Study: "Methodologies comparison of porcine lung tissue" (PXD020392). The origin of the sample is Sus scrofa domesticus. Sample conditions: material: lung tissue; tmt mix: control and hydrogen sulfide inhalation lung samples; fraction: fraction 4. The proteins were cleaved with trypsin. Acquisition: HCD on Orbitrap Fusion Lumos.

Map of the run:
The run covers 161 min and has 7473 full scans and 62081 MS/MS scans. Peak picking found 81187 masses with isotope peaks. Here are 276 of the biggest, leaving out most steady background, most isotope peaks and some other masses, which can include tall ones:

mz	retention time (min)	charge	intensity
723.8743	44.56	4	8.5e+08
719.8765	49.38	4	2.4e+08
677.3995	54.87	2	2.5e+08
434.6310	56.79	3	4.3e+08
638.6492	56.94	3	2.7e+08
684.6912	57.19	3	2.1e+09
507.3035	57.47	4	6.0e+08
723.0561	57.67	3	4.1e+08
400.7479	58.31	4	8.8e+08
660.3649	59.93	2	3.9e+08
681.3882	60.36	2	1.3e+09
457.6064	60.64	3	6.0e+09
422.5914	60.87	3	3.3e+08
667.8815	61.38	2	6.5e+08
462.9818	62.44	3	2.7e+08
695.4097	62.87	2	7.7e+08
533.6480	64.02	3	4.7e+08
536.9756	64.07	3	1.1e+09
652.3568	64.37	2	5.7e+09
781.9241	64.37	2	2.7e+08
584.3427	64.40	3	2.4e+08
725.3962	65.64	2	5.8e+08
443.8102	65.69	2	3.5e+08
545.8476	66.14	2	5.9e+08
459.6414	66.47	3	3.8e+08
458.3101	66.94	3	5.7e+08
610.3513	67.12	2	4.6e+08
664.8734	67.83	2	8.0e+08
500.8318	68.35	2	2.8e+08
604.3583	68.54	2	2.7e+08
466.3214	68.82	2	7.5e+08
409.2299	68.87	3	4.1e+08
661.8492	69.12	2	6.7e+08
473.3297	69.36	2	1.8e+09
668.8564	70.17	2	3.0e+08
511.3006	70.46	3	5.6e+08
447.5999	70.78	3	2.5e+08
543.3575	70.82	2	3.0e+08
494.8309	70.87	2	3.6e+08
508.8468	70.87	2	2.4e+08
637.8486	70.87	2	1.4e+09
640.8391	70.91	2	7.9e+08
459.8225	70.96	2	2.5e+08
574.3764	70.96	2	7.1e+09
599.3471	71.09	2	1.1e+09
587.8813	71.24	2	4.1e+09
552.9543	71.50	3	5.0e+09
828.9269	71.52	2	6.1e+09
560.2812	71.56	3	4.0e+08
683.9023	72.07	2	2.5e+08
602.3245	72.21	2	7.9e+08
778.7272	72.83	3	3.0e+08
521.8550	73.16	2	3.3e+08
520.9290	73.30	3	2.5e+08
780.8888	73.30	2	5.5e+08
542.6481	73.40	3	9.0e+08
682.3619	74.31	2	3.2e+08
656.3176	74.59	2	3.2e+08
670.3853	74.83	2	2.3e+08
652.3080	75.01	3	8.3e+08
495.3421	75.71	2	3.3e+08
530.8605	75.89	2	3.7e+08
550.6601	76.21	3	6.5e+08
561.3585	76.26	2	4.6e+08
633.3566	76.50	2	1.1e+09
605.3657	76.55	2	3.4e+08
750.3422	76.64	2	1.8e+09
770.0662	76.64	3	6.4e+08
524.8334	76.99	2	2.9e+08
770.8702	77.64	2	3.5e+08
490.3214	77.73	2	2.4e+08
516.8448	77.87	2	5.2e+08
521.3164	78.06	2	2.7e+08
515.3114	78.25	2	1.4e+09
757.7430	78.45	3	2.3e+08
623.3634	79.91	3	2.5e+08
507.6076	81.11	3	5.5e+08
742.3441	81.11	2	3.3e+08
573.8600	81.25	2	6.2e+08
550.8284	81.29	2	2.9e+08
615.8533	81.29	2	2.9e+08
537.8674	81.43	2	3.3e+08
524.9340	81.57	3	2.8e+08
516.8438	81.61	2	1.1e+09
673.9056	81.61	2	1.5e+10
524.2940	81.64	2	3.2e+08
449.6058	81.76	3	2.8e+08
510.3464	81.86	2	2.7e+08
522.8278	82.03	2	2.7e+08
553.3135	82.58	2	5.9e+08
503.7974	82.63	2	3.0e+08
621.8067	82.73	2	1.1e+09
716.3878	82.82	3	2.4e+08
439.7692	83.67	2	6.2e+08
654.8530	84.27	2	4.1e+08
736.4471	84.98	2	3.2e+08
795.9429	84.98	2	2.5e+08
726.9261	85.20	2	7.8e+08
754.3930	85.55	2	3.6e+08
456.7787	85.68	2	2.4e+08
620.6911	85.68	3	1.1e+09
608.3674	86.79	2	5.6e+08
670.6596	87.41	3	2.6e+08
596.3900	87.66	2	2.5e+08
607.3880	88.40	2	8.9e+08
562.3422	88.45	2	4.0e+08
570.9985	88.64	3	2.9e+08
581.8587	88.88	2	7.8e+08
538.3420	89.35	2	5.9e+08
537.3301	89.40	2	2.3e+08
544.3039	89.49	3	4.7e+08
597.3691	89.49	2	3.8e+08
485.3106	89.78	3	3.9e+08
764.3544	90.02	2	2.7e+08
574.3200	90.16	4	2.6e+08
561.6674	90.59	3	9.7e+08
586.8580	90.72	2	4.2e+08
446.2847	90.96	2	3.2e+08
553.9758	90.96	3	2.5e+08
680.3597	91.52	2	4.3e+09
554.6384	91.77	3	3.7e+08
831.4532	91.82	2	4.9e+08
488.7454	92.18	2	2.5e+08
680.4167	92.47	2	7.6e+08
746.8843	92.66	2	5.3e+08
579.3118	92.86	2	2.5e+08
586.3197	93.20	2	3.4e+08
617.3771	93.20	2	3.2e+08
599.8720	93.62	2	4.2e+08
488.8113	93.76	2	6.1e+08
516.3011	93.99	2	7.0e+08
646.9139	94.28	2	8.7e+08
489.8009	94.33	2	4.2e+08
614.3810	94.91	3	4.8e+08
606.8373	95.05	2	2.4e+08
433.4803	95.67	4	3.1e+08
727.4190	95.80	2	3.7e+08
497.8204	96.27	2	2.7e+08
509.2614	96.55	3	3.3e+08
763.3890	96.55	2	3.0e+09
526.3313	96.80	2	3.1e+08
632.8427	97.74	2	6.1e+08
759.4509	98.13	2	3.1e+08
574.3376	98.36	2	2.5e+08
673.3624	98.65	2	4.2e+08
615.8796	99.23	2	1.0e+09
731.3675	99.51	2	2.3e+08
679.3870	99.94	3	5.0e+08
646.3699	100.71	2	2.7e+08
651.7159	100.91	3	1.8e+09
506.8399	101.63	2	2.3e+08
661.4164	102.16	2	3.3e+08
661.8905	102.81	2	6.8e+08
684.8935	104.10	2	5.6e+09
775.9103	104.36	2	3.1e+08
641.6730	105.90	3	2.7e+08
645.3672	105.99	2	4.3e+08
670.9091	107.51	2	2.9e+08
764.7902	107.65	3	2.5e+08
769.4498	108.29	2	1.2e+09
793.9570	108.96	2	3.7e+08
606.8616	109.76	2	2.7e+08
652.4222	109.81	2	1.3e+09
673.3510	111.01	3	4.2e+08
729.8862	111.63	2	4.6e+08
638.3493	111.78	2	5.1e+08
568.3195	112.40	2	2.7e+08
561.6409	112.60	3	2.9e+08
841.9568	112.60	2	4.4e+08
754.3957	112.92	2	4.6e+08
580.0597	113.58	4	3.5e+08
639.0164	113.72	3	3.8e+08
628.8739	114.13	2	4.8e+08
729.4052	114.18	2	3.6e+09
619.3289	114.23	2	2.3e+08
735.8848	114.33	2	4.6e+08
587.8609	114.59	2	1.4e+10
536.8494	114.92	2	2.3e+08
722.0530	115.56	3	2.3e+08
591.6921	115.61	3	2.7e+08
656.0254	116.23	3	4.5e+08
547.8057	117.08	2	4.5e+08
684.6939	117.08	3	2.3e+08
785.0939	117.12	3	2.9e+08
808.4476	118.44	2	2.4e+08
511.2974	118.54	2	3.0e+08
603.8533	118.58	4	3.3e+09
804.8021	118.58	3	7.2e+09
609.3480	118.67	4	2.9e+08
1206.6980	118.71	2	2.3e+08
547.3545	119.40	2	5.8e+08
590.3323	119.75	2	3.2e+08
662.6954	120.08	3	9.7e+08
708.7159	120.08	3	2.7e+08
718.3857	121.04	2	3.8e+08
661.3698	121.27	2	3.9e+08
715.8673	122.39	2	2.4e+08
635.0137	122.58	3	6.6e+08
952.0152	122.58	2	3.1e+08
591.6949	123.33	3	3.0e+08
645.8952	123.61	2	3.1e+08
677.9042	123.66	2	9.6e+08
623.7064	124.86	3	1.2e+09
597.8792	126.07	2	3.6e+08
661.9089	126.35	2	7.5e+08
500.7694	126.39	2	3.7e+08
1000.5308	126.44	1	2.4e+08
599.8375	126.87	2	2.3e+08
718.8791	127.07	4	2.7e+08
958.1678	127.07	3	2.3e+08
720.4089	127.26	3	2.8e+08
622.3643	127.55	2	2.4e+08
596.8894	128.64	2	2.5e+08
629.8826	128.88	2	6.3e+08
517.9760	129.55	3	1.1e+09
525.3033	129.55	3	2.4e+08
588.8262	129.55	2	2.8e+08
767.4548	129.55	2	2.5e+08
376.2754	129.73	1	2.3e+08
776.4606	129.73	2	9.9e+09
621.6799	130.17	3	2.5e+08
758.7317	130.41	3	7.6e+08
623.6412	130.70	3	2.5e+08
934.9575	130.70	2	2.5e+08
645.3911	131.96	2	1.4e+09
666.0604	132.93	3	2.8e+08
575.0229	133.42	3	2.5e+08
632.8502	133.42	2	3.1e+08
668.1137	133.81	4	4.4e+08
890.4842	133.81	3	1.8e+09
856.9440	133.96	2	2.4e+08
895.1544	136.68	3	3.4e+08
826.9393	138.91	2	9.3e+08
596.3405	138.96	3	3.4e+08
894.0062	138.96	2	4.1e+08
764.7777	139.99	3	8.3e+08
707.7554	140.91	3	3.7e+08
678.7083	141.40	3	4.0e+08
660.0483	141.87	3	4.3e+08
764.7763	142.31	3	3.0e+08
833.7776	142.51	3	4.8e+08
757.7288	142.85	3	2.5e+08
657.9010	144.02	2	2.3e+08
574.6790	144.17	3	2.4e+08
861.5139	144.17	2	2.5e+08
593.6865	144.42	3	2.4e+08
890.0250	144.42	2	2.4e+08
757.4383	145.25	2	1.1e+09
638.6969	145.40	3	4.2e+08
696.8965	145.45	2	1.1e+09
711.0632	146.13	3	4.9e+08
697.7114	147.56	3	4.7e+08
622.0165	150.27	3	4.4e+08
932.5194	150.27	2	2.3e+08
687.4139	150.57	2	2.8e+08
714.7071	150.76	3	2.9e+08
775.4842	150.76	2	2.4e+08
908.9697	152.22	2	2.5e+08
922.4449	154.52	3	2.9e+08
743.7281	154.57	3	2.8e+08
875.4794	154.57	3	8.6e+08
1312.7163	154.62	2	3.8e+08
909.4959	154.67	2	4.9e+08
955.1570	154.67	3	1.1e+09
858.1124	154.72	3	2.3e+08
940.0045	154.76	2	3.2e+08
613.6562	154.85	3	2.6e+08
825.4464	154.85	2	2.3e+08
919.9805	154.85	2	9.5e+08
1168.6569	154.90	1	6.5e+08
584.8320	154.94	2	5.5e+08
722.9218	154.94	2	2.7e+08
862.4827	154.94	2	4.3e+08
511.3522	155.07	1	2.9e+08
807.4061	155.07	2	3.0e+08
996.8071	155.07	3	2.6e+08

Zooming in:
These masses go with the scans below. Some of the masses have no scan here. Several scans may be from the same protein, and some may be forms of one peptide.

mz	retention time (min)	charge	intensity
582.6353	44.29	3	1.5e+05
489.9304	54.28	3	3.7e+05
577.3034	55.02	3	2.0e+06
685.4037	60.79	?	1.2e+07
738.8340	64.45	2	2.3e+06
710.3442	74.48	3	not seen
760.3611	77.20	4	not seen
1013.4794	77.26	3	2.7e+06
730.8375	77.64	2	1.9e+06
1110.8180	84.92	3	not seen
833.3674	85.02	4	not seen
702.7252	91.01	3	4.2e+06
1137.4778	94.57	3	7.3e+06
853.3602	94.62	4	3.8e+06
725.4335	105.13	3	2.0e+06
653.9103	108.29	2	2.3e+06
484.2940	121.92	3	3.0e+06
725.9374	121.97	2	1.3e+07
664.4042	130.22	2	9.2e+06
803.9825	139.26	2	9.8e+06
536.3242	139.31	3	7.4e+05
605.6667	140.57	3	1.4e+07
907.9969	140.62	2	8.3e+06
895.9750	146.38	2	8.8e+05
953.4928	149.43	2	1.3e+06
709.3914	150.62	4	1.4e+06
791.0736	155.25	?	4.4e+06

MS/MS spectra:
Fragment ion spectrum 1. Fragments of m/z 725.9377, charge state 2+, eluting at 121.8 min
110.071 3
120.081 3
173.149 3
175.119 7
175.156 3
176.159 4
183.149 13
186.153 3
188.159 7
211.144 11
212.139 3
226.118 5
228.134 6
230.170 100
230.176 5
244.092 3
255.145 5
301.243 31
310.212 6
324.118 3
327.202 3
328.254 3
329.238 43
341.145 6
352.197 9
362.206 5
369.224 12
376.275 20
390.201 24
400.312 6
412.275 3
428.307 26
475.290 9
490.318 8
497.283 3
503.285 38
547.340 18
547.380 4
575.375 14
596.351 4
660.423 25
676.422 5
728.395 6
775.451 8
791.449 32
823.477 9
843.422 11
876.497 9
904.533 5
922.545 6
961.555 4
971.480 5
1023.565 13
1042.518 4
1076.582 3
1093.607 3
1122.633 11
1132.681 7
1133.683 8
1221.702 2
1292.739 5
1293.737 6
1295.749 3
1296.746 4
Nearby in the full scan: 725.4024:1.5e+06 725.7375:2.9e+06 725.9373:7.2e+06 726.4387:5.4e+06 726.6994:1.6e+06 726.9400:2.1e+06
Proposed sequence: [TMT6plex]-VVFTDLGNK[TMT6plex]
ID confidence: 99%
Not ruled out: none
Source protein: Dedicator of cytokinesis 2 (DOCK2, A0A4X1U8W3)
Peaks accounted for: {"120.081": "imm(F)", "230.170": "intact tag", "301.243": "a1+", "329.238": "b1+", "376.275": "y1+", "400.312": "a2+", "428.307": "b2+", "490.318": "y2+", "503.285": "y7-H2O++", "547.340": "y3+", "547.380": "a3+", "575.375": "b3+", "660.423": "y4+", "676.422": "b4+", "775.451": "y5+", "791.449": "b5+", "876.497": "y6+", "904.533": "b6+", "961.555": "b7+", "1023.565": "y7+", "1122.633": "y8+"}
Another precursor seems to contribute: [TMT6plex]-C[Carbamidomethyl]LPQDQAPLVVQVQPPR, 3+, precursor 725.40. Ions: y1+ 175.119, y3+ 369.224, y4+ 497.283, y5+ 596.351, b4+ 728.395, y7+ 823.477, b5+ 843.422, y8+ 922.545, b6+ 971.480, b7+ 1042.518, y10+ 1132.681

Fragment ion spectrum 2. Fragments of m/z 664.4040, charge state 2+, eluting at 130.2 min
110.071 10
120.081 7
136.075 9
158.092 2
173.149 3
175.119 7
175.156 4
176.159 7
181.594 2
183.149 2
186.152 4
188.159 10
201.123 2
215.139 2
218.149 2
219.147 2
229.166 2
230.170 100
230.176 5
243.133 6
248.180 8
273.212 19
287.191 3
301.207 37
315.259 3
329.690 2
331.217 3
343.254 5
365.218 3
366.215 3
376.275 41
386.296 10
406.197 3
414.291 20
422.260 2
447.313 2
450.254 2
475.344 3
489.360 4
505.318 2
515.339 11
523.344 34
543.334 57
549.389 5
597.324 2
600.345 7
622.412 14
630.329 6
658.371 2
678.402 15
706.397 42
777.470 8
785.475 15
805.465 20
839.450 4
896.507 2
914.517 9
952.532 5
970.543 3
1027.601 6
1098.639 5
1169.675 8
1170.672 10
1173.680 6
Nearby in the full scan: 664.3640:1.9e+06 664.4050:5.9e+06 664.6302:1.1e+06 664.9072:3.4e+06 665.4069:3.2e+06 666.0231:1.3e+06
Proposed sequence: [TMT6plex]-ALEYVFK[TMT6plex]
ID confidence: 99%
Not ruled out: none
Source protein: Dedicator of cytokinesis 2 (DOCK2, A0A4X1U8W3)
Peaks accounted for: {"120.081": "imm(F)", "136.075": "imm(Y)", "215.139": "int LE-CO", "230.170": "intact tag", "243.133": "int LE", "273.212": "a1+", "301.207": "b1+", "376.275": "y1+", "386.296": "a2+", "406.197": "int LEY", "414.291": "b2+", "515.339": "a3+", "523.344": "y2+", "543.334": "b3+", "622.412": "y3+", "678.402": "a4+", "706.397": "b4+", "777.470": "a5+", "785.475": "y4+", "805.465": "b5+", "896.507": "y5-H2O+", "914.517": "y5+", "952.532": "b6+", "1027.601": "y6+"}

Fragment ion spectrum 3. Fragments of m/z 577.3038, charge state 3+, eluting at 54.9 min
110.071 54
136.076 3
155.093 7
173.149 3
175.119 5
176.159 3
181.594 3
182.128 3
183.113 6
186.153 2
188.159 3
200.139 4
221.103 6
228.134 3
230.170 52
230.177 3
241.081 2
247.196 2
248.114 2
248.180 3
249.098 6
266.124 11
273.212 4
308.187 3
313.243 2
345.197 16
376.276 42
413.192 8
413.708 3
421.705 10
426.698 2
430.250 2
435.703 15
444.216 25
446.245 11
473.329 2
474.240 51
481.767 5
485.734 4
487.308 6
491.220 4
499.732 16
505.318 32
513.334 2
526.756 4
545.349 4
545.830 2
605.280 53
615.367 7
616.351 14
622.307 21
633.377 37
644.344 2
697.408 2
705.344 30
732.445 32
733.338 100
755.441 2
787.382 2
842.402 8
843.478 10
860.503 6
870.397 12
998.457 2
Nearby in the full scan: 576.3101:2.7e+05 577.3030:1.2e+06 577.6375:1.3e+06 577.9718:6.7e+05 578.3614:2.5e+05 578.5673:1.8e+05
Proposed sequence: [TMT6plex]-DEMQHQVQEK[TMT6plex]
ID confidence: 99%
Not ruled out: none
Source protein: Dedicator of cytokinesis 2 (DOCK2, A0A4X1U8W3)
Peaks accounted for: {"110.071": "imm(H)", "200.139": "int QV-CO", "228.134": "int QV", "230.170": "intact tag", "266.124": "int QH", "308.187": "y3-H2O++", "345.197": "b1+", "376.276": "y1+", "426.698": "b5-H2O++", "435.703": "b5++", "446.245": "a2+", "474.240": "b2+", "487.308": "y2-H2O+", "491.220": "b6-NH3++", "499.732": "b6++", "505.318": "y2+", "605.280": "b3+", "615.367": "y3-H2O+", "616.351": "y3-NH3+", "633.377": "y3+", "705.344": "a4+", "732.445": "y4+", "733.338": "b4+", "842.402": "a5+", "843.478": "y5-NH3+", "860.503": "y5+", "870.397": "b5+", "998.457": "b6+"}

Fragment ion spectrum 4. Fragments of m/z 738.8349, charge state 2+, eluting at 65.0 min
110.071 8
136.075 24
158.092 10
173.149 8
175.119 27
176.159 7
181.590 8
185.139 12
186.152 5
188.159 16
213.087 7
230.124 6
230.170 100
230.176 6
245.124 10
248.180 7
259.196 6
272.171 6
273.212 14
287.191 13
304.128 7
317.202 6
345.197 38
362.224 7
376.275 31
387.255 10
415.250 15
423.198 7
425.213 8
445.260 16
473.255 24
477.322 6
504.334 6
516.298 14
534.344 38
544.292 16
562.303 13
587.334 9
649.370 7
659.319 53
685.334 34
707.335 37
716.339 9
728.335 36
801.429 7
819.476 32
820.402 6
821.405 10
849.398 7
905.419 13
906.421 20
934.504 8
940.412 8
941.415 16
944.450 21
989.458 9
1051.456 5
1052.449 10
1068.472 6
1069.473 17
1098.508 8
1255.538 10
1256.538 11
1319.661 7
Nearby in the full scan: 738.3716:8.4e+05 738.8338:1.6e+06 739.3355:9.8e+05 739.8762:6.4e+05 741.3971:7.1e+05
Proposed sequence: [TMT6plex]-DQPDYGM[Oxidation]YSR
ID confidence: 99%
Not ruled out: none
Source protein: Dedicator of cytokinesis 2 (DOCK2, A0A4X1U8W3)
Peaks accounted for: {"136.075": "imm(Y)", "158.092": "y1-NH3+", "175.119": "y1+", "230.170": "intact tag", "245.124": "y2-NH3+", "317.202": "a1+", "345.197": "b1+", "425.213": "y3+", "445.260": "a2+", "473.255": "b2+", "685.334": "b4+", "728.335": "y6-CH4SO+", "905.419": "b6+", "940.412": "y8-CH4SO+", "1052.449": "b7+", "1068.472": "y9-CH4SO+"}

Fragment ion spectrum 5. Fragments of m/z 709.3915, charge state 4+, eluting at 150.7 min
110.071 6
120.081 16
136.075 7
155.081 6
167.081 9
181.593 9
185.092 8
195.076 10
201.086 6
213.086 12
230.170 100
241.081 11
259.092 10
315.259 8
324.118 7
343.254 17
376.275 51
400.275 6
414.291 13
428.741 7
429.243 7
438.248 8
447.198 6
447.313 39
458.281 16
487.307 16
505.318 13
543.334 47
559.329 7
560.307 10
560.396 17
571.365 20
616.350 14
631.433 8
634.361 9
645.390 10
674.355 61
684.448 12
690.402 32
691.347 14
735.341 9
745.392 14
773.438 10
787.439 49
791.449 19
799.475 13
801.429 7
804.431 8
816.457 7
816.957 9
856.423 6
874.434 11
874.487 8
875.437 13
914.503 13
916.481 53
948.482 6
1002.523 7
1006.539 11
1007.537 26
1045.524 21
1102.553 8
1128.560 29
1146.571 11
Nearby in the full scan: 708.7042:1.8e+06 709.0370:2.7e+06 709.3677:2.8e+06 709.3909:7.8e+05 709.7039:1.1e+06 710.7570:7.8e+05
Proposed sequence: [TMT6plex]-IDLLDDSC[Carbamidomethyl]IK[TMT6plex]NEEAEALAK[TMT6plex]
ID confidence: 99%
Not ruled out: none
Source protein: Ras-related protein Rab-23 (F1RZV2)
Peaks accounted for: {"230.170": "intact tag", "315.259": "a1+", "343.254": "b1+", "376.275": "y1+", "447.313": "y2+", "458.281": "b2+", "560.396": "y3+", "571.365": "b3+", "631.433": "y4+", "684.448": "b4+", "799.475": "b5+", "816.457": "b10++", "816.957": "b10++ iso1", "914.503": "b6+", "1002.523": "b13++", "1102.553": "b15++"}

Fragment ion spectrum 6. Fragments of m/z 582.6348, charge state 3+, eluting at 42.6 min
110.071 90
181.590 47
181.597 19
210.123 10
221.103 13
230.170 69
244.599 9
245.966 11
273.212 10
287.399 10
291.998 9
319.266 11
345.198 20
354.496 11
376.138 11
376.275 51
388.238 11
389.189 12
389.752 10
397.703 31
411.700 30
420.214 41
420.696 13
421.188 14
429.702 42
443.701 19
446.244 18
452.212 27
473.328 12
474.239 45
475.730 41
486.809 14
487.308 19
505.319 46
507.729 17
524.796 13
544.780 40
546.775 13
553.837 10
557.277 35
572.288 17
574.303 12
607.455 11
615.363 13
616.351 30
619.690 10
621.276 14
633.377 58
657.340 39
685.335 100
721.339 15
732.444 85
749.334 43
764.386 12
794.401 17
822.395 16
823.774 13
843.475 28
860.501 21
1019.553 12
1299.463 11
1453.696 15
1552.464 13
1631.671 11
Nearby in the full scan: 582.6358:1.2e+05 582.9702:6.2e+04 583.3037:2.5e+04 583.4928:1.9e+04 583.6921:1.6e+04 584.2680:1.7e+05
Against scan 3, the neutral mass is about 15.99 Da heavier. The peaks in common include scan 3's b1+, b2+, y1+, y2+, y3+, y4+ and y5+. Shifted by that mass, divided by the ion's charge: that scan's b3+ to 621.276, b4+ to 749.334, b5++ to 443.701, b6++ to 507.729.
Proposed sequence: [TMT6plex]-DEM[Oxidation]QHQVQEK[TMT6plex]
ID confidence: 99%
Not ruled out: none
Source protein: Dedicator of cytokinesis 2 (DOCK2, A0A4X1U8W3)
Peaks accounted for: {"110.071": "imm(H)", "230.170": "intact tag", "345.198": "b1+", "376.275": "y1+", "443.701": "b5++", "446.244": "a2+", "474.239": "b2+", "487.308": "y2-H2O+", "505.319": "y2+", "507.729": "b6++", "557.277": "b3-CH4SO+", "615.363": "y3-H2O+", "616.351": "y3-NH3+", "621.276": "b3+", "633.377": "y3+", "685.335": "b4-CH4SO+", "721.339": "a4+", "732.444": "y4+", "749.334": "b4+", "822.395": "b5-CH4SO+", "843.475": "y5-NH3+", "860.501": "y5+"}

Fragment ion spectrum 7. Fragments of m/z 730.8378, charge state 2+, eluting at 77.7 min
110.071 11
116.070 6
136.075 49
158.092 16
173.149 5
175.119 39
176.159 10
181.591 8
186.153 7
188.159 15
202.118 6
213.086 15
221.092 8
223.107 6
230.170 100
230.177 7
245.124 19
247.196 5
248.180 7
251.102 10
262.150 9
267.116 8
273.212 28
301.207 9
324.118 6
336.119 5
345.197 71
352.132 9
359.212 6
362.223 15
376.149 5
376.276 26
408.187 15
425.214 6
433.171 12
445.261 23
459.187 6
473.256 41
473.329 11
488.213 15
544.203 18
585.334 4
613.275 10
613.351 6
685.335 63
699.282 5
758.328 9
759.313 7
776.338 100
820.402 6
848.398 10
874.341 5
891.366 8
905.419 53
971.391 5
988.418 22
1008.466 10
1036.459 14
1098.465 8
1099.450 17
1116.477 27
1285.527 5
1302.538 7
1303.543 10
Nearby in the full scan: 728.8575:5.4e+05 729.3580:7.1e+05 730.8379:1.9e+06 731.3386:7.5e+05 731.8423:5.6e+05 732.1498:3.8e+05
Compared with scan 4, this peptide measures about 15.99 Da lighter. The peaks in common include scan 4's b1+, b2+, b4+, b6+, y1+ and y3+. Moved by the same mass: scan 4's b7+ to 1036.459.
Proposed sequence: [TMT6plex]-DQPDYGMYSR
ID confidence: 99%
Not ruled out: none
Source protein: Dedicator of cytokinesis 2 (DOCK2, A0A4X1U8W3)
Peaks accounted for: {"136.075": "imm(Y)", "158.092": "y1-NH3+", "175.119": "y1+", "213.086": "int PD", "221.092": "int YG", "223.107": "int YS-CO", "230.170": "intact tag", "245.124": "y2-NH3+", "251.102": "int YS", "262.150": "y2+", "336.119": "int DYG", "345.197": "b1+", "352.132": "int YGM", "376.149": "int PDY", "408.187": "y3-NH3+", "425.214": "y3+", "433.171": "int PDYG", "445.261": "a2+", "473.256": "b2+", "613.275": "y5+", "685.335": "b4+", "758.328": "y6-H2O+", "759.313": "y6-NH3+", "776.338": "y6+", "820.402": "a5+", "848.398": "b5+", "874.341": "y7-NH3+", "891.366": "y7+", "905.419": "b6+", "971.391": "y8-NH3+", "988.418": "y8+", "1008.466": "a7+", "1036.459": "b7+", "1098.465": "y9-H2O+", "1099.450": "y9-NH3+", "1116.477": "y9+"}

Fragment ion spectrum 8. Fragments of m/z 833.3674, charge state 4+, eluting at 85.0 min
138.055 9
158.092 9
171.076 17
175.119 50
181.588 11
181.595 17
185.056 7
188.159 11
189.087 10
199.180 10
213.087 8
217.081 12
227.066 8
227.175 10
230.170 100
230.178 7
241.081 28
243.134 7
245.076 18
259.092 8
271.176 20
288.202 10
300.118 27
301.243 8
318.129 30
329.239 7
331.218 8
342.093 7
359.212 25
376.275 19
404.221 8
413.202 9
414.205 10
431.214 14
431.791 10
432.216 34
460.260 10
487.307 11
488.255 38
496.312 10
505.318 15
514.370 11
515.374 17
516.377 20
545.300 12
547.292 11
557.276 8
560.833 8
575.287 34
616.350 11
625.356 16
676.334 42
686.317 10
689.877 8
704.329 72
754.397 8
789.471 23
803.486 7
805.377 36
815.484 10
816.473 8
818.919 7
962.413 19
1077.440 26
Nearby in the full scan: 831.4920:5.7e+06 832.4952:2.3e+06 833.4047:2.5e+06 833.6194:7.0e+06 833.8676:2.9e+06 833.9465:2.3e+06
Proposed sequence: [TMT6plex]-EESEEEDEDDEEEEEEEEK[TMT6plex]EK[TMT6plex]
ID confidence: 99%
Not ruled out: none
Source protein: Protein DEK (DEK, A0A0B8RT07)
Peaks accounted for: {"230.170": "intact tag", "359.212": "b1+", "376.275": "y1+", "431.791": "y3++", "487.307": "y2-H2O+", "488.255": "b2+", "496.312": "y4++", "505.318": "y2+", "547.292": "a3+", "557.276": "b3-H2O+", "560.833": "y5++", "575.287": "b3+", "616.350": "y6-H2O++", "625.356": "y6++", "676.334": "a4+", "686.317": "b4-H2O+", "689.877": "y7++", "704.329": "b4+", "754.397": "y8++", "818.919": "y9++", "962.413": "b6+", "1077.440": "b7+"}

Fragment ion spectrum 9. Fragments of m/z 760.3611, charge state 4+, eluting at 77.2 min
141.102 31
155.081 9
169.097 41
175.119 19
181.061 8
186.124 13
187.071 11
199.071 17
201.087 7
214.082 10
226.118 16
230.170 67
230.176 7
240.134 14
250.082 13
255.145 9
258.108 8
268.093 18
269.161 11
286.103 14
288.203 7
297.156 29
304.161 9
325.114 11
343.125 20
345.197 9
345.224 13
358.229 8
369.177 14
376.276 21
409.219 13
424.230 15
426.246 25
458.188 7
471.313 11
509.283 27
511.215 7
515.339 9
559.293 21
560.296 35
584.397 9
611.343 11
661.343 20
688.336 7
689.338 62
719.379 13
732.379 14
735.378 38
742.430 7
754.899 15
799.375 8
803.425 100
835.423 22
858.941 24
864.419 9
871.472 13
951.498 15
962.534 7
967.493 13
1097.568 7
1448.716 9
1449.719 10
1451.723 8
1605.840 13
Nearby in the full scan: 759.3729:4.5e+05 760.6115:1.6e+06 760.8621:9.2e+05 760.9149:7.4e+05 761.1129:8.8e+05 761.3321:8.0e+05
Proposed sequence: [Acetyl]-SSSGPAAEGEGTPAQPASEK[TMT6plex]EPEM[Oxidation]PGPR
ID confidence: 60%
Not ruled out: none
Source protein: Protein DEK (DEK, A0A0B8RT07), if the peptide is right
Peaks accounted for: {"175.119": "y1+", "199.071": "b2-H2O+", "230.170": "intact tag", "255.145": "y2-NH3+", "286.103": "b3-H2O+", "343.125": "b4-H2O+", "409.219": "y4-NH3+", "426.246": "y4+", "458.188": "b5+", "509.283": "y5-CH4SO+", "511.215": "b6-H2O+", "735.378": "y7-CH4SO+", "799.375": "y7+", "803.425": "y13-CH4SO++", "835.423": "y13++", "864.419": "y8-CH4SO+", "1605.840": "y13-CH4SO+"}

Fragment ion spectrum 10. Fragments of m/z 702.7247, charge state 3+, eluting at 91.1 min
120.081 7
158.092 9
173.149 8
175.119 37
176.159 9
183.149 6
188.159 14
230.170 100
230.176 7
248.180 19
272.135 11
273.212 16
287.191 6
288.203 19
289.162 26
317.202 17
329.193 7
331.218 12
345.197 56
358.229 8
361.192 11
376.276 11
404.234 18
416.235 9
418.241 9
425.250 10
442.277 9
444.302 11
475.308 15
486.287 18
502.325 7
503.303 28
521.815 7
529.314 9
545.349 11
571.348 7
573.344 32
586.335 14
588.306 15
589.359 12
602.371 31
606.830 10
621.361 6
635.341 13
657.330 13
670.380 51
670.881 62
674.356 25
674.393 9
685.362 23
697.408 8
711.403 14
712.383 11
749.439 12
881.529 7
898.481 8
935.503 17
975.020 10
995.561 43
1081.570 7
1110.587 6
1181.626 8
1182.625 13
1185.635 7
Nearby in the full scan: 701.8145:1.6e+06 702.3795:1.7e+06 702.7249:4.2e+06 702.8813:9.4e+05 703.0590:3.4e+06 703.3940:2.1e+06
Proposed sequence: [TMT6plex]-SSVVFADEK[TMT6plex]PVAENR
ID confidence: 99%
Not ruled out: none
Source protein: Dedicator of cytokinesis 2 (DOCK2, A0A4X1U8W3)
Peaks accounted for: {"120.081": "imm(F)", "158.092": "y1-NH3+", "175.119": "y1+", "230.170": "intact tag", "272.135": "y2-NH3+", "289.162": "y2+", "317.202": "b1+", "404.234": "b2+", "475.308": "a3+", "503.303": "b3+", "521.815": "y7++", "586.335": "y8++", "588.306": "y5+", "602.371": "b4+", "635.341": "y9-NH3++", "685.362": "y6+", "711.403": "b9++", "749.439": "b5+", "935.503": "b7+"}

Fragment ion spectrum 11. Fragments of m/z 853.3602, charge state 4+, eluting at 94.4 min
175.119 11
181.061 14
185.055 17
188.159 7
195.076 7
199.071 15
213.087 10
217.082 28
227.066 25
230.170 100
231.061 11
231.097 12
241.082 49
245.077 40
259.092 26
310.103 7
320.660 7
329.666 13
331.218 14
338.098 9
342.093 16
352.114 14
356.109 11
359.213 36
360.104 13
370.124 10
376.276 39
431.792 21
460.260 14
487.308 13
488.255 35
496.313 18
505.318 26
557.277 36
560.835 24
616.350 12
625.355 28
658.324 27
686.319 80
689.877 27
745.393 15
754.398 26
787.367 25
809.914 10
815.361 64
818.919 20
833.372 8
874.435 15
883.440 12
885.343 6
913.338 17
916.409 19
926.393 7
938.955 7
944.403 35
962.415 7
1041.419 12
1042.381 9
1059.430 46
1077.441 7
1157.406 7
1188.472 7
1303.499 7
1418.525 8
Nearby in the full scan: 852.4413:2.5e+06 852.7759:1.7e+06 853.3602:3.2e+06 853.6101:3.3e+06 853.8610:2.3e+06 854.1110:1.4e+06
Compared with scan 8, the neutral mass is about 79.97 Da heavier. Shared peaks include that scan's y2+, y3++, y4++, y5++, y6++, y7++, y8++ and y9++. Shifted by that mass: scan 8's b6+ to 1042.381, b7+ to 1157.406.
Proposed sequence: [TMT6plex]-EES[Phospho]EEEDEDDEEEEEEEEK[TMT6plex]EK[TMT6plex]
ID confidence: 99%
Not ruled out: none
Source protein: Protein DEK (DEK, A0A0B8RT07)
Peaks accounted for: {"217.082": "int ED-CO", "227.066": "int ED-H2O", "230.170": "intact tag", "231.061": "int DD", "231.097": "int EE-CO", "241.082": "int EE-H2O", "245.077": "int ED", "259.092": "int EE", "342.093": "int DED-H2O", "359.213": "b1+", "360.104": "int DED", "376.276": "y1+", "431.792": "y3++", "487.308": "y2-H2O+", "488.255": "b2+", "496.313": "y4++", "505.318": "y2+", "557.277": "b3-H3PO4+", "560.835": "y5++", "616.350": "y6-H2O++", "625.355": "y6++", "686.319": "b4-H3PO4+", "689.877": "y7++", "745.393": "y8-H2O++", "754.398": "y8++", "809.914": "y9-H2O++", "815.361": "b5-H3PO4+", "818.919": "y9++", "833.372": "y16+++", "874.435": "y10-H2O++", "883.440": "y10++", "885.343": "a5+", "913.338": "b5+", "938.955": "y11-H2O++", "944.403": "b6-H3PO4+", "1042.381": "b6+", "1059.430": "b7-H3PO4+", "1157.406": "b7+", "1188.472": "b8-H3PO4+", "1303.499": "b9-H3PO4+", "1418.525": "b10-H3PO4+"}

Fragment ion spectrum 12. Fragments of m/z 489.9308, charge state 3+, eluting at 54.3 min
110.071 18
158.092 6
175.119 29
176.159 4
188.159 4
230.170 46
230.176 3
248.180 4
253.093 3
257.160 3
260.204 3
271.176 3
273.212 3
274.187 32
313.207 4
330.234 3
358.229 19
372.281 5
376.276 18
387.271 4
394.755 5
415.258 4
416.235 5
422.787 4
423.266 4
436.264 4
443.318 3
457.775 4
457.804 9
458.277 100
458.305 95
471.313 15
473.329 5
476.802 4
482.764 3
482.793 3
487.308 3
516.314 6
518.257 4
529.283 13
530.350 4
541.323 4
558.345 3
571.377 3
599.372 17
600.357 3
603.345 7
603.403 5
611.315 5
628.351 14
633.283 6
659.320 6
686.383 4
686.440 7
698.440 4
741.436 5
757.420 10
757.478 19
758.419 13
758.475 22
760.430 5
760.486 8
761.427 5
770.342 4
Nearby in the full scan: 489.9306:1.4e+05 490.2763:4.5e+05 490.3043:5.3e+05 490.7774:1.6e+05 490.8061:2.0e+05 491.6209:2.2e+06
Proposed sequence: [TMT6plex]-QIQVHDEDVR
ID confidence: 99%
Not ruled out: none
Source protein: Ras-related protein Rab-23 (F1RZV2)
Peaks accounted for: {"110.071": "imm(H)", "158.092": "y1-NH3+", "175.119": "y1+", "230.170": "intact tag", "257.160": "y2-NH3+", "274.187": "y2+", "330.234": "a1+", "358.229": "b1+", "443.318": "a2+", "471.313": "b2+", "518.257": "y4+", "571.377": "a3+", "599.372": "b3+", "633.283": "y5+", "698.440": "b4+", "770.342": "y6+"}

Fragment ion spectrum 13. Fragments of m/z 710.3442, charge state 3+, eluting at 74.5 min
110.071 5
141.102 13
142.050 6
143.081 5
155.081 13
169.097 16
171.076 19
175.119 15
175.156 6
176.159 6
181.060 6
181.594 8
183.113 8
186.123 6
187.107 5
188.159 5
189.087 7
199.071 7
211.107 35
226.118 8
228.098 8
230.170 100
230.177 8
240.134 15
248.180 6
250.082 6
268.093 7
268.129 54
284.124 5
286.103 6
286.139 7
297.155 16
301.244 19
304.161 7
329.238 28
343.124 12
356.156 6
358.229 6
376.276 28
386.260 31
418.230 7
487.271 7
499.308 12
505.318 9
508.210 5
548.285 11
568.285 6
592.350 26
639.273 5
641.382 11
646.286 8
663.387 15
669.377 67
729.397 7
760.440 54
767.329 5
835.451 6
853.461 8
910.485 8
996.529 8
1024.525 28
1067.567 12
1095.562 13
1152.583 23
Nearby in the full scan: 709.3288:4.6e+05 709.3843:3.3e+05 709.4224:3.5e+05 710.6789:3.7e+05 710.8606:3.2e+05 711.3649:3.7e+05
Proposed sequence: [Acetyl]-SSSGPAAEGEGTPAQPASEK[TMT6plex]
ID confidence: 90%
Not ruled out: none
Source protein: Protein DEK (DEK, A0A0B8RT07)
Peaks accounted for: {"189.087": "a2+", "199.071": "b2-H2O+", "230.170": "intact tag", "286.103": "b3-H2O+", "343.124": "b4-H2O+", "376.276": "y1+", "505.318": "y2+", "592.350": "y3+", "663.387": "y4+", "760.440": "y5+"}

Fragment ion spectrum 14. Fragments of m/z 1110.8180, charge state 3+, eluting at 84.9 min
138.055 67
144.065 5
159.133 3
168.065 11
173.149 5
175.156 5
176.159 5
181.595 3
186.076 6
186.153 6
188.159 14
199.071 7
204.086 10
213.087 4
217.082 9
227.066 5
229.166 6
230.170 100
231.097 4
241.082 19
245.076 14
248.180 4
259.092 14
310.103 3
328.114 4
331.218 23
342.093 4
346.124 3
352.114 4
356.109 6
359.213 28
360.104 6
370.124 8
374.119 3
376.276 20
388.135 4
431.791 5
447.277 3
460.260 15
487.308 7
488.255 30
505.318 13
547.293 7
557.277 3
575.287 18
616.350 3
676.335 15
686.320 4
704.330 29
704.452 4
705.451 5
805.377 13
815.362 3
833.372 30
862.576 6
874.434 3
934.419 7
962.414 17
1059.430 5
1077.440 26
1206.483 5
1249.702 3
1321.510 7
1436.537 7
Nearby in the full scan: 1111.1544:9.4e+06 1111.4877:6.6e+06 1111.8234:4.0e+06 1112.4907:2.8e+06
The same neutral mass as scan 8, at another charge and at about the same time. The peaks in common include that scan's b2+, b3+, b4+, b6+, b7+, y1+, y2+ and y3++.
Proposed sequence: [TMT6plex]-EESEEEDEDDEEEEEEEEK[TMT6plex]EK[TMT6plex]
ID confidence: 99%
Not ruled out: none
Source protein: Protein DEK (DEK, A0A0B8RT07)
Peaks accounted for: {"199.071": "int ES-H2O", "217.082": "int ES", "227.066": "int ED-H2O", "230.170": "intact tag", "231.097": "int EE-CO", "241.082": "int EE-H2O", "245.076": "int ED", "259.092": "int EE", "328.114": "int ESE-H2O", "331.218": "a1+", "342.093": "int DED-H2O", "346.124": "int ESE", "356.109": "int EED-H2O", "359.213": "b1+", "360.104": "int DED", "370.124": "int EEE-H2O", "374.119": "int EED", "376.276": "y1+", "388.135": "int EEE", "431.791": "y3++", "460.260": "a2+", "487.308": "y2-H2O+", "488.255": "b2+", "505.318": "y2+", "547.293": "a3+", "557.277": "b3-H2O+", "575.287": "b3+", "616.350": "y6-H2O++", "676.335": "a4+", "686.320": "b4-H2O+", "704.330": "b4+", "805.377": "a5+", "815.362": "b5-H2O+", "833.372": "b5+", "862.576": "y3+", "874.434": "y10-H2O++", "934.419": "a6+", "962.414": "b6+", "1059.430": "b7-H2O+", "1077.440": "b7+", "1206.483": "b8+", "1249.702": "y6+", "1321.510": "b9+", "1436.537": "b10+"}

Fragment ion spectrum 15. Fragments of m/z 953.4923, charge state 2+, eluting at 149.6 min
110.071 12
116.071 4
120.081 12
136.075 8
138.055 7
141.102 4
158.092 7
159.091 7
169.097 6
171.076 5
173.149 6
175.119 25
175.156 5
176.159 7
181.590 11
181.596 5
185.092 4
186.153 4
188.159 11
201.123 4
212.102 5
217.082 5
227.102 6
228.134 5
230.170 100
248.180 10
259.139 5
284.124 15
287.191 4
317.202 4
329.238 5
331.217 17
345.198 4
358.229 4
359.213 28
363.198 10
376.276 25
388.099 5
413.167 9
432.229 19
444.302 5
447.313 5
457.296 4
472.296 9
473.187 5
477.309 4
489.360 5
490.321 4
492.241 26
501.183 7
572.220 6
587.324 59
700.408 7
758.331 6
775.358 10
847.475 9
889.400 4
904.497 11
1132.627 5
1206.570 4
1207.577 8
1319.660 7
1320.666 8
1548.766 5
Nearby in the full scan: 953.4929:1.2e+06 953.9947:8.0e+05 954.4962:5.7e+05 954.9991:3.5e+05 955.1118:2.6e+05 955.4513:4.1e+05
Proposed sequence: [TMT6plex]-ELDIFGLNPADESTR
ID confidence: 99%
Not ruled out: none
Source protein: Platelet-derived growth factor receptor alpha (PDGFRA, A0A4X1UCI4)
Peaks accounted for: {"120.081": "imm(F)", "158.092": "y1-NH3+", "175.119": "y1+", "230.170": "intact tag", "259.139": "y2-NH3+", "284.124": "int PAD", "331.217": "a1+", "359.213": "b1+", "363.198": "y3+", "413.167": "int PADE", "444.302": "a2+", "472.296": "b2+", "492.241": "y4+", "587.324": "b3+", "700.408": "b4+", "758.331": "y7-NH3+", "775.358": "y7+", "847.475": "b5+", "889.400": "y8+", "904.497": "b6+", "1206.570": "y11+", "1319.660": "y12+", "1320.666": "y12+ iso1"}

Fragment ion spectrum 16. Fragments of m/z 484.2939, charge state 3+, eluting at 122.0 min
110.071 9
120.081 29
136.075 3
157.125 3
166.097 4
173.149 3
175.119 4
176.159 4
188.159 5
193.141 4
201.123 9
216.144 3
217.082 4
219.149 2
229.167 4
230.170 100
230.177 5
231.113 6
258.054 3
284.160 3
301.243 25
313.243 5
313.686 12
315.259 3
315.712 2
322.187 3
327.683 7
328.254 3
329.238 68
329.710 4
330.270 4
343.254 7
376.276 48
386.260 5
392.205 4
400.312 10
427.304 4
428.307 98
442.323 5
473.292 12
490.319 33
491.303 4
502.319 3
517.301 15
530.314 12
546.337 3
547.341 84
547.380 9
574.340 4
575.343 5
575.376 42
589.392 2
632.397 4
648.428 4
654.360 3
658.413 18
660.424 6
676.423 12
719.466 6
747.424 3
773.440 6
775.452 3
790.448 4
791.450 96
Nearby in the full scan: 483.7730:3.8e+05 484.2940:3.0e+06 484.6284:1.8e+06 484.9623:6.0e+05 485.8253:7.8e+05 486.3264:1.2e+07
Same neutral mass as scan 1, at another charge and at about the same time. Shared peaks include scan 1's b3+, b4+, b5+, y1+, y2+, y3+, y4+ and y5+.
Proposed sequence: [TMT6plex]-VVFTDLGNK[TMT6plex]
ID confidence: 99%
Not ruled out: none
Source protein: Dedicator of cytokinesis 2 (DOCK2, A0A4X1U8W3)
Peaks accounted for: {"120.081": "imm(F)", "217.082": "int TD", "230.170": "intact tag", "301.243": "a1+", "329.238": "b1+", "376.276": "y1+", "400.312": "a2+", "428.307": "b2+", "473.292": "y2-NH3+", "490.319": "y2+", "530.314": "y3-NH3+", "547.341": "y3+", "547.380": "a3+", "575.376": "b3+", "648.428": "a4+", "658.413": "b4-H2O+", "660.424": "y4+", "676.423": "b4+", "773.440": "b5-H2O+", "775.452": "y5+", "791.450": "b5+"}

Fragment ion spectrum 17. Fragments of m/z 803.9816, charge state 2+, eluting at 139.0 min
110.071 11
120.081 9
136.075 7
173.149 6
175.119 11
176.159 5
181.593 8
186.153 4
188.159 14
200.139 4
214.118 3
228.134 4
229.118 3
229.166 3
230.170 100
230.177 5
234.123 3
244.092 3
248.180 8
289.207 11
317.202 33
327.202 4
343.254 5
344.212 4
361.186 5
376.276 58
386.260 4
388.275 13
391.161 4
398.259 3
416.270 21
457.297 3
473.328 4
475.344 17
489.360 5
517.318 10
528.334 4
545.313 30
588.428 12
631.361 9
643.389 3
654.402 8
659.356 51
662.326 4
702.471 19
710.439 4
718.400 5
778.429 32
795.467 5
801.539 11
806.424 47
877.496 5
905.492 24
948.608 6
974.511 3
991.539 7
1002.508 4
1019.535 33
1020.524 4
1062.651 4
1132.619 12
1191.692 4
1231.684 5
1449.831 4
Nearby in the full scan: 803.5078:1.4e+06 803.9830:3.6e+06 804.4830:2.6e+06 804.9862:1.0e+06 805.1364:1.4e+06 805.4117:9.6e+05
Proposed sequence: [TMT6plex]-SVENFVNLVK[TMT6plex]
ID confidence: 99%
Not ruled out: none
Source protein: Dedicator of cytokinesis 2 (DOCK2, A0A4X1U8W3)
Peaks accounted for: {"120.081": "imm(F)", "200.139": "int NL-CO", "214.118": "int VN", "228.134": "int NL", "229.118": "int VE", "230.170": "intact tag", "244.092": "int EN", "289.207": "a1+", "317.202": "b1+", "327.202": "int VNL", "361.186": "int NFV", "376.276": "y1+", "388.275": "a2+", "391.161": "int ENF", "398.259": "b2-H2O+", "416.270": "b2+", "475.344": "y2+", "517.318": "a3+", "545.313": "b3+", "588.428": "y3+", "631.361": "a4+", "659.356": "b4+", "702.471": "y4+", "778.429": "a5+", "795.467": "precursor-NH3++", "801.539": "y5+", "806.424": "b5+", "877.496": "a6+", "905.492": "b6+", "948.608": "y6+", "991.539": "a7+", "1002.508": "b7-NH3+", "1019.535": "b7+", "1062.651": "y7+", "1132.619": "b8+", "1191.692": "y8+", "1231.684": "b9+"}

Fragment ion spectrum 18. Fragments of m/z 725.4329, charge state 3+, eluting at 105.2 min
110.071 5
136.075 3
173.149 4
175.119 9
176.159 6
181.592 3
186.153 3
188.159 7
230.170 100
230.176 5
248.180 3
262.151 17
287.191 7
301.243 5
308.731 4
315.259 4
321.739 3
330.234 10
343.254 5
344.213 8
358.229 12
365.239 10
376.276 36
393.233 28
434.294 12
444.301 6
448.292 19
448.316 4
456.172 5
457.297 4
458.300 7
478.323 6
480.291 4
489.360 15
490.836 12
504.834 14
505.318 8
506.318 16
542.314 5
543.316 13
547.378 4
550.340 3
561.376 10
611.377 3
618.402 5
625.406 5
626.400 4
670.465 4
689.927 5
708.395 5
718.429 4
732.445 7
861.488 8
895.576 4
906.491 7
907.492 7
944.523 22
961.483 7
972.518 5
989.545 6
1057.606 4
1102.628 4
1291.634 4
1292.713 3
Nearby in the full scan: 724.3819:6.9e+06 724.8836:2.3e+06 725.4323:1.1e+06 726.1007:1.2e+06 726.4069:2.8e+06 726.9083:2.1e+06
Proposed sequence: [TMT6plex]-M[Oxidation]K[TMT6plex]PQLLQENLEK[TMT6plex]
ID confidence: 99%
Not ruled out: none
Source protein: Dedicator of cytokinesis 2 (DOCK2, A0A4X1U8W3)
Peaks accounted for: {"230.170": "intact tag", "376.276": "y1+", "480.291": "b4++", "505.318": "y2+", "618.402": "y3+", "670.465": "b2-CH4SO+", "732.445": "y4+", "861.488": "y5+", "895.576": "b4-CH4SO+", "972.518": "y6-NH3+", "989.545": "y6+", "1102.628": "y7+"}
Another precursor seems to contribute: [TMT6plex]-YLPENDLK[TMT6plex], 2+, precursor 725.42. Ions: y2+ 489.360, b2+ 506.318, y4+ 718.429, y6+ 944.523, b6+ 961.483, y7+ 1057.606

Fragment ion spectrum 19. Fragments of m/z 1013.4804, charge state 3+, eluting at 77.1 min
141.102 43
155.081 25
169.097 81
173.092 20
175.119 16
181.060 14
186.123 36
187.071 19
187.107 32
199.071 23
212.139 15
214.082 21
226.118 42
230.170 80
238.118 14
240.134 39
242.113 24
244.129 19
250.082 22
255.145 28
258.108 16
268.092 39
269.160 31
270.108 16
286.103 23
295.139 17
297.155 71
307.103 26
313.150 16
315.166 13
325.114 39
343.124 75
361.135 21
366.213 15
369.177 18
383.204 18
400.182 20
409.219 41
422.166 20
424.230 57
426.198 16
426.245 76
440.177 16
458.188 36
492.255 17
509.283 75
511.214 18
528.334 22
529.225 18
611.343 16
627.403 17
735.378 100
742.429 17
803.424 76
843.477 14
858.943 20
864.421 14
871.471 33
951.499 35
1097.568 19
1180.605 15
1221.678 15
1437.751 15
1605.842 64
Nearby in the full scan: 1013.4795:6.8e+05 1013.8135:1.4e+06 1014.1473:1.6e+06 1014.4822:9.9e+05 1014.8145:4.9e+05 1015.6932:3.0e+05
Proposed sequence: [Acetyl]-SSSGPAAEGEGTPAQPASEK[TMT6plex]EPEM[Oxidation]PGPR
ID confidence: 60%
Not ruled out: none
Source protein: Protein DEK (DEK, A0A0B8RT07), if the peptide is right
Peaks accounted for: {"175.119": "y1+", "199.071": "b2-H2O+", "230.170": "intact tag", "255.145": "y2-NH3+", "286.103": "b3-H2O+", "343.124": "b4-H2O+", "361.135": "b4+", "409.219": "y4-NH3+", "426.245": "y4+", "440.177": "b5-H2O+", "458.188": "b5+", "509.283": "y5-CH4SO+", "511.214": "b6-H2O+", "529.225": "b6+", "735.378": "y7-CH4SO+", "864.421": "y8-CH4SO+", "1221.678": "y9-CH4SO+", "1437.751": "y11-CH4SO+", "1605.842": "y13-CH4SO+"}

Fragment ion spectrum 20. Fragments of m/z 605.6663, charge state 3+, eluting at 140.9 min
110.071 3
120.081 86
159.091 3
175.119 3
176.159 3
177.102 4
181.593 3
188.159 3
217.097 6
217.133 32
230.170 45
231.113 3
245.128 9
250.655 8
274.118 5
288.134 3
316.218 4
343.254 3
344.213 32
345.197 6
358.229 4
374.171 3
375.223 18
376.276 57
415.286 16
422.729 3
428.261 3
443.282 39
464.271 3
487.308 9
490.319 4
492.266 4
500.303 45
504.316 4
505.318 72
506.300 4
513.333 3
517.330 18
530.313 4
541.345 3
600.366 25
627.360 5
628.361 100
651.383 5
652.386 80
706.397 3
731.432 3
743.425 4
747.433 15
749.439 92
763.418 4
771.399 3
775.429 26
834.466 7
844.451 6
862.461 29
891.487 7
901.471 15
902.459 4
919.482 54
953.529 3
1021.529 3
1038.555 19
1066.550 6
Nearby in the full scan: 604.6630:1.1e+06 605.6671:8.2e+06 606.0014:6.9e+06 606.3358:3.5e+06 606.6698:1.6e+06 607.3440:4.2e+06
Proposed sequence: [TMT6plex]-NVGQFSGFPFEK[TMT6plex]
ID confidence: 99%
Not ruled out: none
Source protein: Protein DEK (DEK, A0A0B8RT07)
Peaks accounted for: {"120.081": "imm(F)", "217.133": "int FP-CO", "230.170": "intact tag", "245.128": "int FP", "316.218": "a1+", "344.213": "b1+", "374.171": "int PFE", "375.223": "y4++", "376.276": "y1+", "415.286": "a2+", "443.282": "b2+", "487.308": "y2-H2O+", "500.303": "b3+", "505.318": "y2+", "600.366": "a4+", "628.361": "b4+", "652.386": "y3+", "731.432": "y4-H2O+", "747.433": "a5+", "749.439": "y4+", "775.429": "b5+", "834.466": "a6+", "844.451": "b6-H2O+", "862.461": "b6+", "891.487": "a7+", "901.471": "b7-H2O+", "902.459": "b7-NH3+", "919.482": "b7+", "953.529": "y6+", "1038.555": "a8+", "1066.550": "b8+"}

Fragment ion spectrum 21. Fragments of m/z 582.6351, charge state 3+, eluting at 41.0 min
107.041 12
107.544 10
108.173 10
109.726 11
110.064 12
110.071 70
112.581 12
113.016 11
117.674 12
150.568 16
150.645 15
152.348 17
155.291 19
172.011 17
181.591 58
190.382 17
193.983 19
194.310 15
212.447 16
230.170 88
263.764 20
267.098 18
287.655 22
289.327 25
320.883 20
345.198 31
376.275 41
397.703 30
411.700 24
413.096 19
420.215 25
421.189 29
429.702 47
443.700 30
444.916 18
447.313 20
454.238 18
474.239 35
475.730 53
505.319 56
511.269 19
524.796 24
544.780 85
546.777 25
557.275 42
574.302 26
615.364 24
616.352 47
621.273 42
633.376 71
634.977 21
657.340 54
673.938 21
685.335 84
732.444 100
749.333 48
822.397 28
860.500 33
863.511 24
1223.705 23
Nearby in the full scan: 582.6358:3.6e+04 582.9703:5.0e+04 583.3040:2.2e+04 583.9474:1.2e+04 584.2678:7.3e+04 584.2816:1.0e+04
The same precursor as scan 6, but 2 min earlier. Shared peaks include scan 6's b3+, b4+, b5++, y1+, y2+, y3+, y4+ and y5+.
Proposed sequence: [TMT6plex]-DEM[Oxidation]QHQVQEK[TMT6plex]
ID confidence: 99%
Not ruled out: none
Source protein: Dedicator of cytokinesis 2 (DOCK2, A0A4X1U8W3)
Peaks accounted for: {"110.071": "imm(H)", "230.170": "intact tag", "345.198": "b1+", "376.275": "y1+", "443.700": "b5++", "474.239": "b2+", "505.319": "y2+", "557.275": "b3-CH4SO+", "615.364": "y3-H2O+", "616.352": "y3-NH3+", "621.273": "b3+", "633.376": "y3+", "685.335": "b4-CH4SO+", "732.444": "y4+", "749.333": "b4+", "822.397": "b5-CH4SO+", "860.500": "y5+"}

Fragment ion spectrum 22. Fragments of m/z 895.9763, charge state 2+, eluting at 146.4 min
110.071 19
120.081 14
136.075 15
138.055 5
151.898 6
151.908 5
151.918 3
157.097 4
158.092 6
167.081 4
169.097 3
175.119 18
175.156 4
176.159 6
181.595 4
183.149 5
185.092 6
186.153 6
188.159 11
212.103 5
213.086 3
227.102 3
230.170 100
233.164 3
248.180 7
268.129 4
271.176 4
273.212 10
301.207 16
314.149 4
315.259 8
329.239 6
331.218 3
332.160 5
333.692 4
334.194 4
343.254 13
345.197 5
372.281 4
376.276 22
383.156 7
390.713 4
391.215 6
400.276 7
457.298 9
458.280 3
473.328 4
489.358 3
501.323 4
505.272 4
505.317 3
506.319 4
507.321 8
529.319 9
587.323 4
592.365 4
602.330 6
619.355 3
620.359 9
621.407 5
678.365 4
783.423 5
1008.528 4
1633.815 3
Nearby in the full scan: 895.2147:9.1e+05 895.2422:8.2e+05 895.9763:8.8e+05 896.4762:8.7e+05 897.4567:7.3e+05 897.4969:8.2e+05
Proposed sequence: [TMT6plex]-AVGYYGQGFPSFLR
ID confidence: 99%
Not ruled out: none
Source protein: Dedicator of cytokinesis 2 (DOCK2, A0A4X1U8W3)
Peaks accounted for: {"120.081": "imm(F)", "136.075": "imm(Y)", "158.092": "y1-NH3+", "175.119": "y1+", "230.170": "intact tag", "271.176": "y2-NH3+", "273.212": "a1+", "301.207": "b1+", "314.149": "int FPS-H2O", "332.160": "int FPS", "372.281": "a2+", "400.276": "b2+", "457.298": "b3+", "505.272": "y4-NH3+", "592.365": "a4+", "602.330": "y5-NH3+", "619.355": "y5+", "620.359": "b4+", "783.423": "b5+", "1008.528": "y9+"}

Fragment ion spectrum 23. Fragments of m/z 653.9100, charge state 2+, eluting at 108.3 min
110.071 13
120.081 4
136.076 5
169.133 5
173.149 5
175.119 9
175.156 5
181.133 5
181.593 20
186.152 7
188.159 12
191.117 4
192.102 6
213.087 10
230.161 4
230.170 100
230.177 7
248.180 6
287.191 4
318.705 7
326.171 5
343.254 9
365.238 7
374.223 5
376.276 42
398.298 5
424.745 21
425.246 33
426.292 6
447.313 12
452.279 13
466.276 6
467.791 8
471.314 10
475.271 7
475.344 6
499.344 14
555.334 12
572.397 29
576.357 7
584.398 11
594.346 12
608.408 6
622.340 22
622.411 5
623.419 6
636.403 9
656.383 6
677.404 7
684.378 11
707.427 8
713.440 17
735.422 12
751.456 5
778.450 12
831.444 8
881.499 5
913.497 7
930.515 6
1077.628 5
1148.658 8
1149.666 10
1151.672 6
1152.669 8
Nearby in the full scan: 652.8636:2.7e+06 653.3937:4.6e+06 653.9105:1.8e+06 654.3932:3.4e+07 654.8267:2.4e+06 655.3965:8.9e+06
Proposed sequence: [TMT6plex]-GSTFLPVK[TMT6plex]
ID confidence: 99%
Not ruled out: none
Source protein: Platelet-derived growth factor receptor alpha (PDGFRA, A0A4X1UCI4)
Peaks accounted for: {"120.081": "imm(F)", "230.170": "intact tag", "287.191": "b1+", "374.223": "b2+", "376.276": "y1+", "475.271": "b3+", "475.344": "y2+", "572.397": "y3+", "594.346": "a4+", "622.340": "b4+", "707.427": "a5+", "735.422": "b5+"}

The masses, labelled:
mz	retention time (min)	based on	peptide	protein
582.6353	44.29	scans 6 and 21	[TMT6plex]-DEM[Oxidation]QHQVQEK[TMT6plex]	DOCK2
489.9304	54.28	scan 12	[TMT6plex]-QIQVHDEDVR	Ras-related protein Rab-23 (F1RZV2)
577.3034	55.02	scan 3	[TMT6plex]-DEMQHQVQEK[TMT6plex]	DOCK2
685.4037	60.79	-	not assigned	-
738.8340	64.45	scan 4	[TMT6plex]-DQPDYGM[Oxidation]YSR	DOCK2
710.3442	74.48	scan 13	[Acetyl]-SSSGPAAEGEGTPAQPASEK[TMT6plex]	DEK
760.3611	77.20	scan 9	[Acetyl]-SSSGPAAEGEGTPAQPASEK[TMT6plex]EPEM[Oxidation]PGPR (uncertain)	DEK, if the peptide is right
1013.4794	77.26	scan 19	[Acetyl]-SSSGPAAEGEGTPAQPASEK[TMT6plex]EPEM[Oxidation]PGPR (uncertain)	DEK, if the peptide is right
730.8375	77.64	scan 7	[TMT6plex]-DQPDYGMYSR	DOCK2
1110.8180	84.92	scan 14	[TMT6plex]-EESEEEDEDDEEEEEEEEK[TMT6plex]EK[TMT6plex]	DEK
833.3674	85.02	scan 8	[TMT6plex]-EESEEEDEDDEEEEEEEEK[TMT6plex]EK[TMT6plex]	DEK
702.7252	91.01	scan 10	[TMT6plex]-SSVVFADEK[TMT6plex]PVAENR	DOCK2
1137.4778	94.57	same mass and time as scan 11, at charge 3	[TMT6plex]-EES[Phospho]EEEDEDDEEEEEEEEK[TMT6plex]EK[TMT6plex]	DEK
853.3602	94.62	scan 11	[TMT6plex]-EES[Phospho]EEEDEDDEEEEEEEEK[TMT6plex]EK[TMT6plex]	DEK
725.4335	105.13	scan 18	[TMT6plex]-M[Oxidation]K[TMT6plex]PQLLQENLEK[TMT6plex]	DOCK2
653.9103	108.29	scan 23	[TMT6plex]-GSTFLPVK[TMT6plex]	PDGFRA
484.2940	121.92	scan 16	[TMT6plex]-VVFTDLGNK[TMT6plex]	DOCK2
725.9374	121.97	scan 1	[TMT6plex]-VVFTDLGNK[TMT6plex]	DOCK2
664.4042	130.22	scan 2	[TMT6plex]-ALEYVFK[TMT6plex]	DOCK2
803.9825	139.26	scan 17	[TMT6plex]-SVENFVNLVK[TMT6plex]	DOCK2
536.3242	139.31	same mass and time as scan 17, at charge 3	[TMT6plex]-SVENFVNLVK[TMT6plex]	DOCK2
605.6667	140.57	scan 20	[TMT6plex]-NVGQFSGFPFEK[TMT6plex]	DEK
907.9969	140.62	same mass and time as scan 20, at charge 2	[TMT6plex]-NVGQFSGFPFEK[TMT6plex]	DEK
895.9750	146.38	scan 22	[TMT6plex]-AVGYYGQGFPSFLR	DOCK2
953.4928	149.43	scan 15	[TMT6plex]-ELDIFGLNPADESTR	PDGFRA
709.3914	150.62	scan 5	[TMT6plex]-IDLLDDSC[Carbamidomethyl]IK[TMT6plex]NEEAEALAK[TMT6plex]	Ras-related protein Rab-23 (F1RZV2)
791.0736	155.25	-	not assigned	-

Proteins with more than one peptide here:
- Scans 1, 2, 3, 4, 6, 7, 10, 16, 17, 18, 21 and 22: 8 peptides of Dedicator of cytokinesis 2 (DOCK2, A0A4X1U8W3). These scans cover residues 205-214, 278-286, 625-636, 739-745, 873-882, 1170-1179, 1344-1357 and 1705-1719 of its 1837 residues.
- Scans 5 and 12: 2 peptides of Ras-related protein Rab-23 (F1RZV2). These scans cover residues 50-59 and 123-141 of its 237 residues.
- Scans 8, 11, 13, 14 and 20: 3 peptides of Protein DEK (DEK, A0A0B8RT07). These scans cover residues 2-21, 30-50 and 126-137 of its 375 residues. Scans 9 and 19 may belong here too.
- Scans 15 and 23: 2 peptides of Platelet-derived growth factor receptor alpha (PDGFRA, A0A4X1UCI4). These scans cover residues 798-812 and 947-954 of its 1183 residues.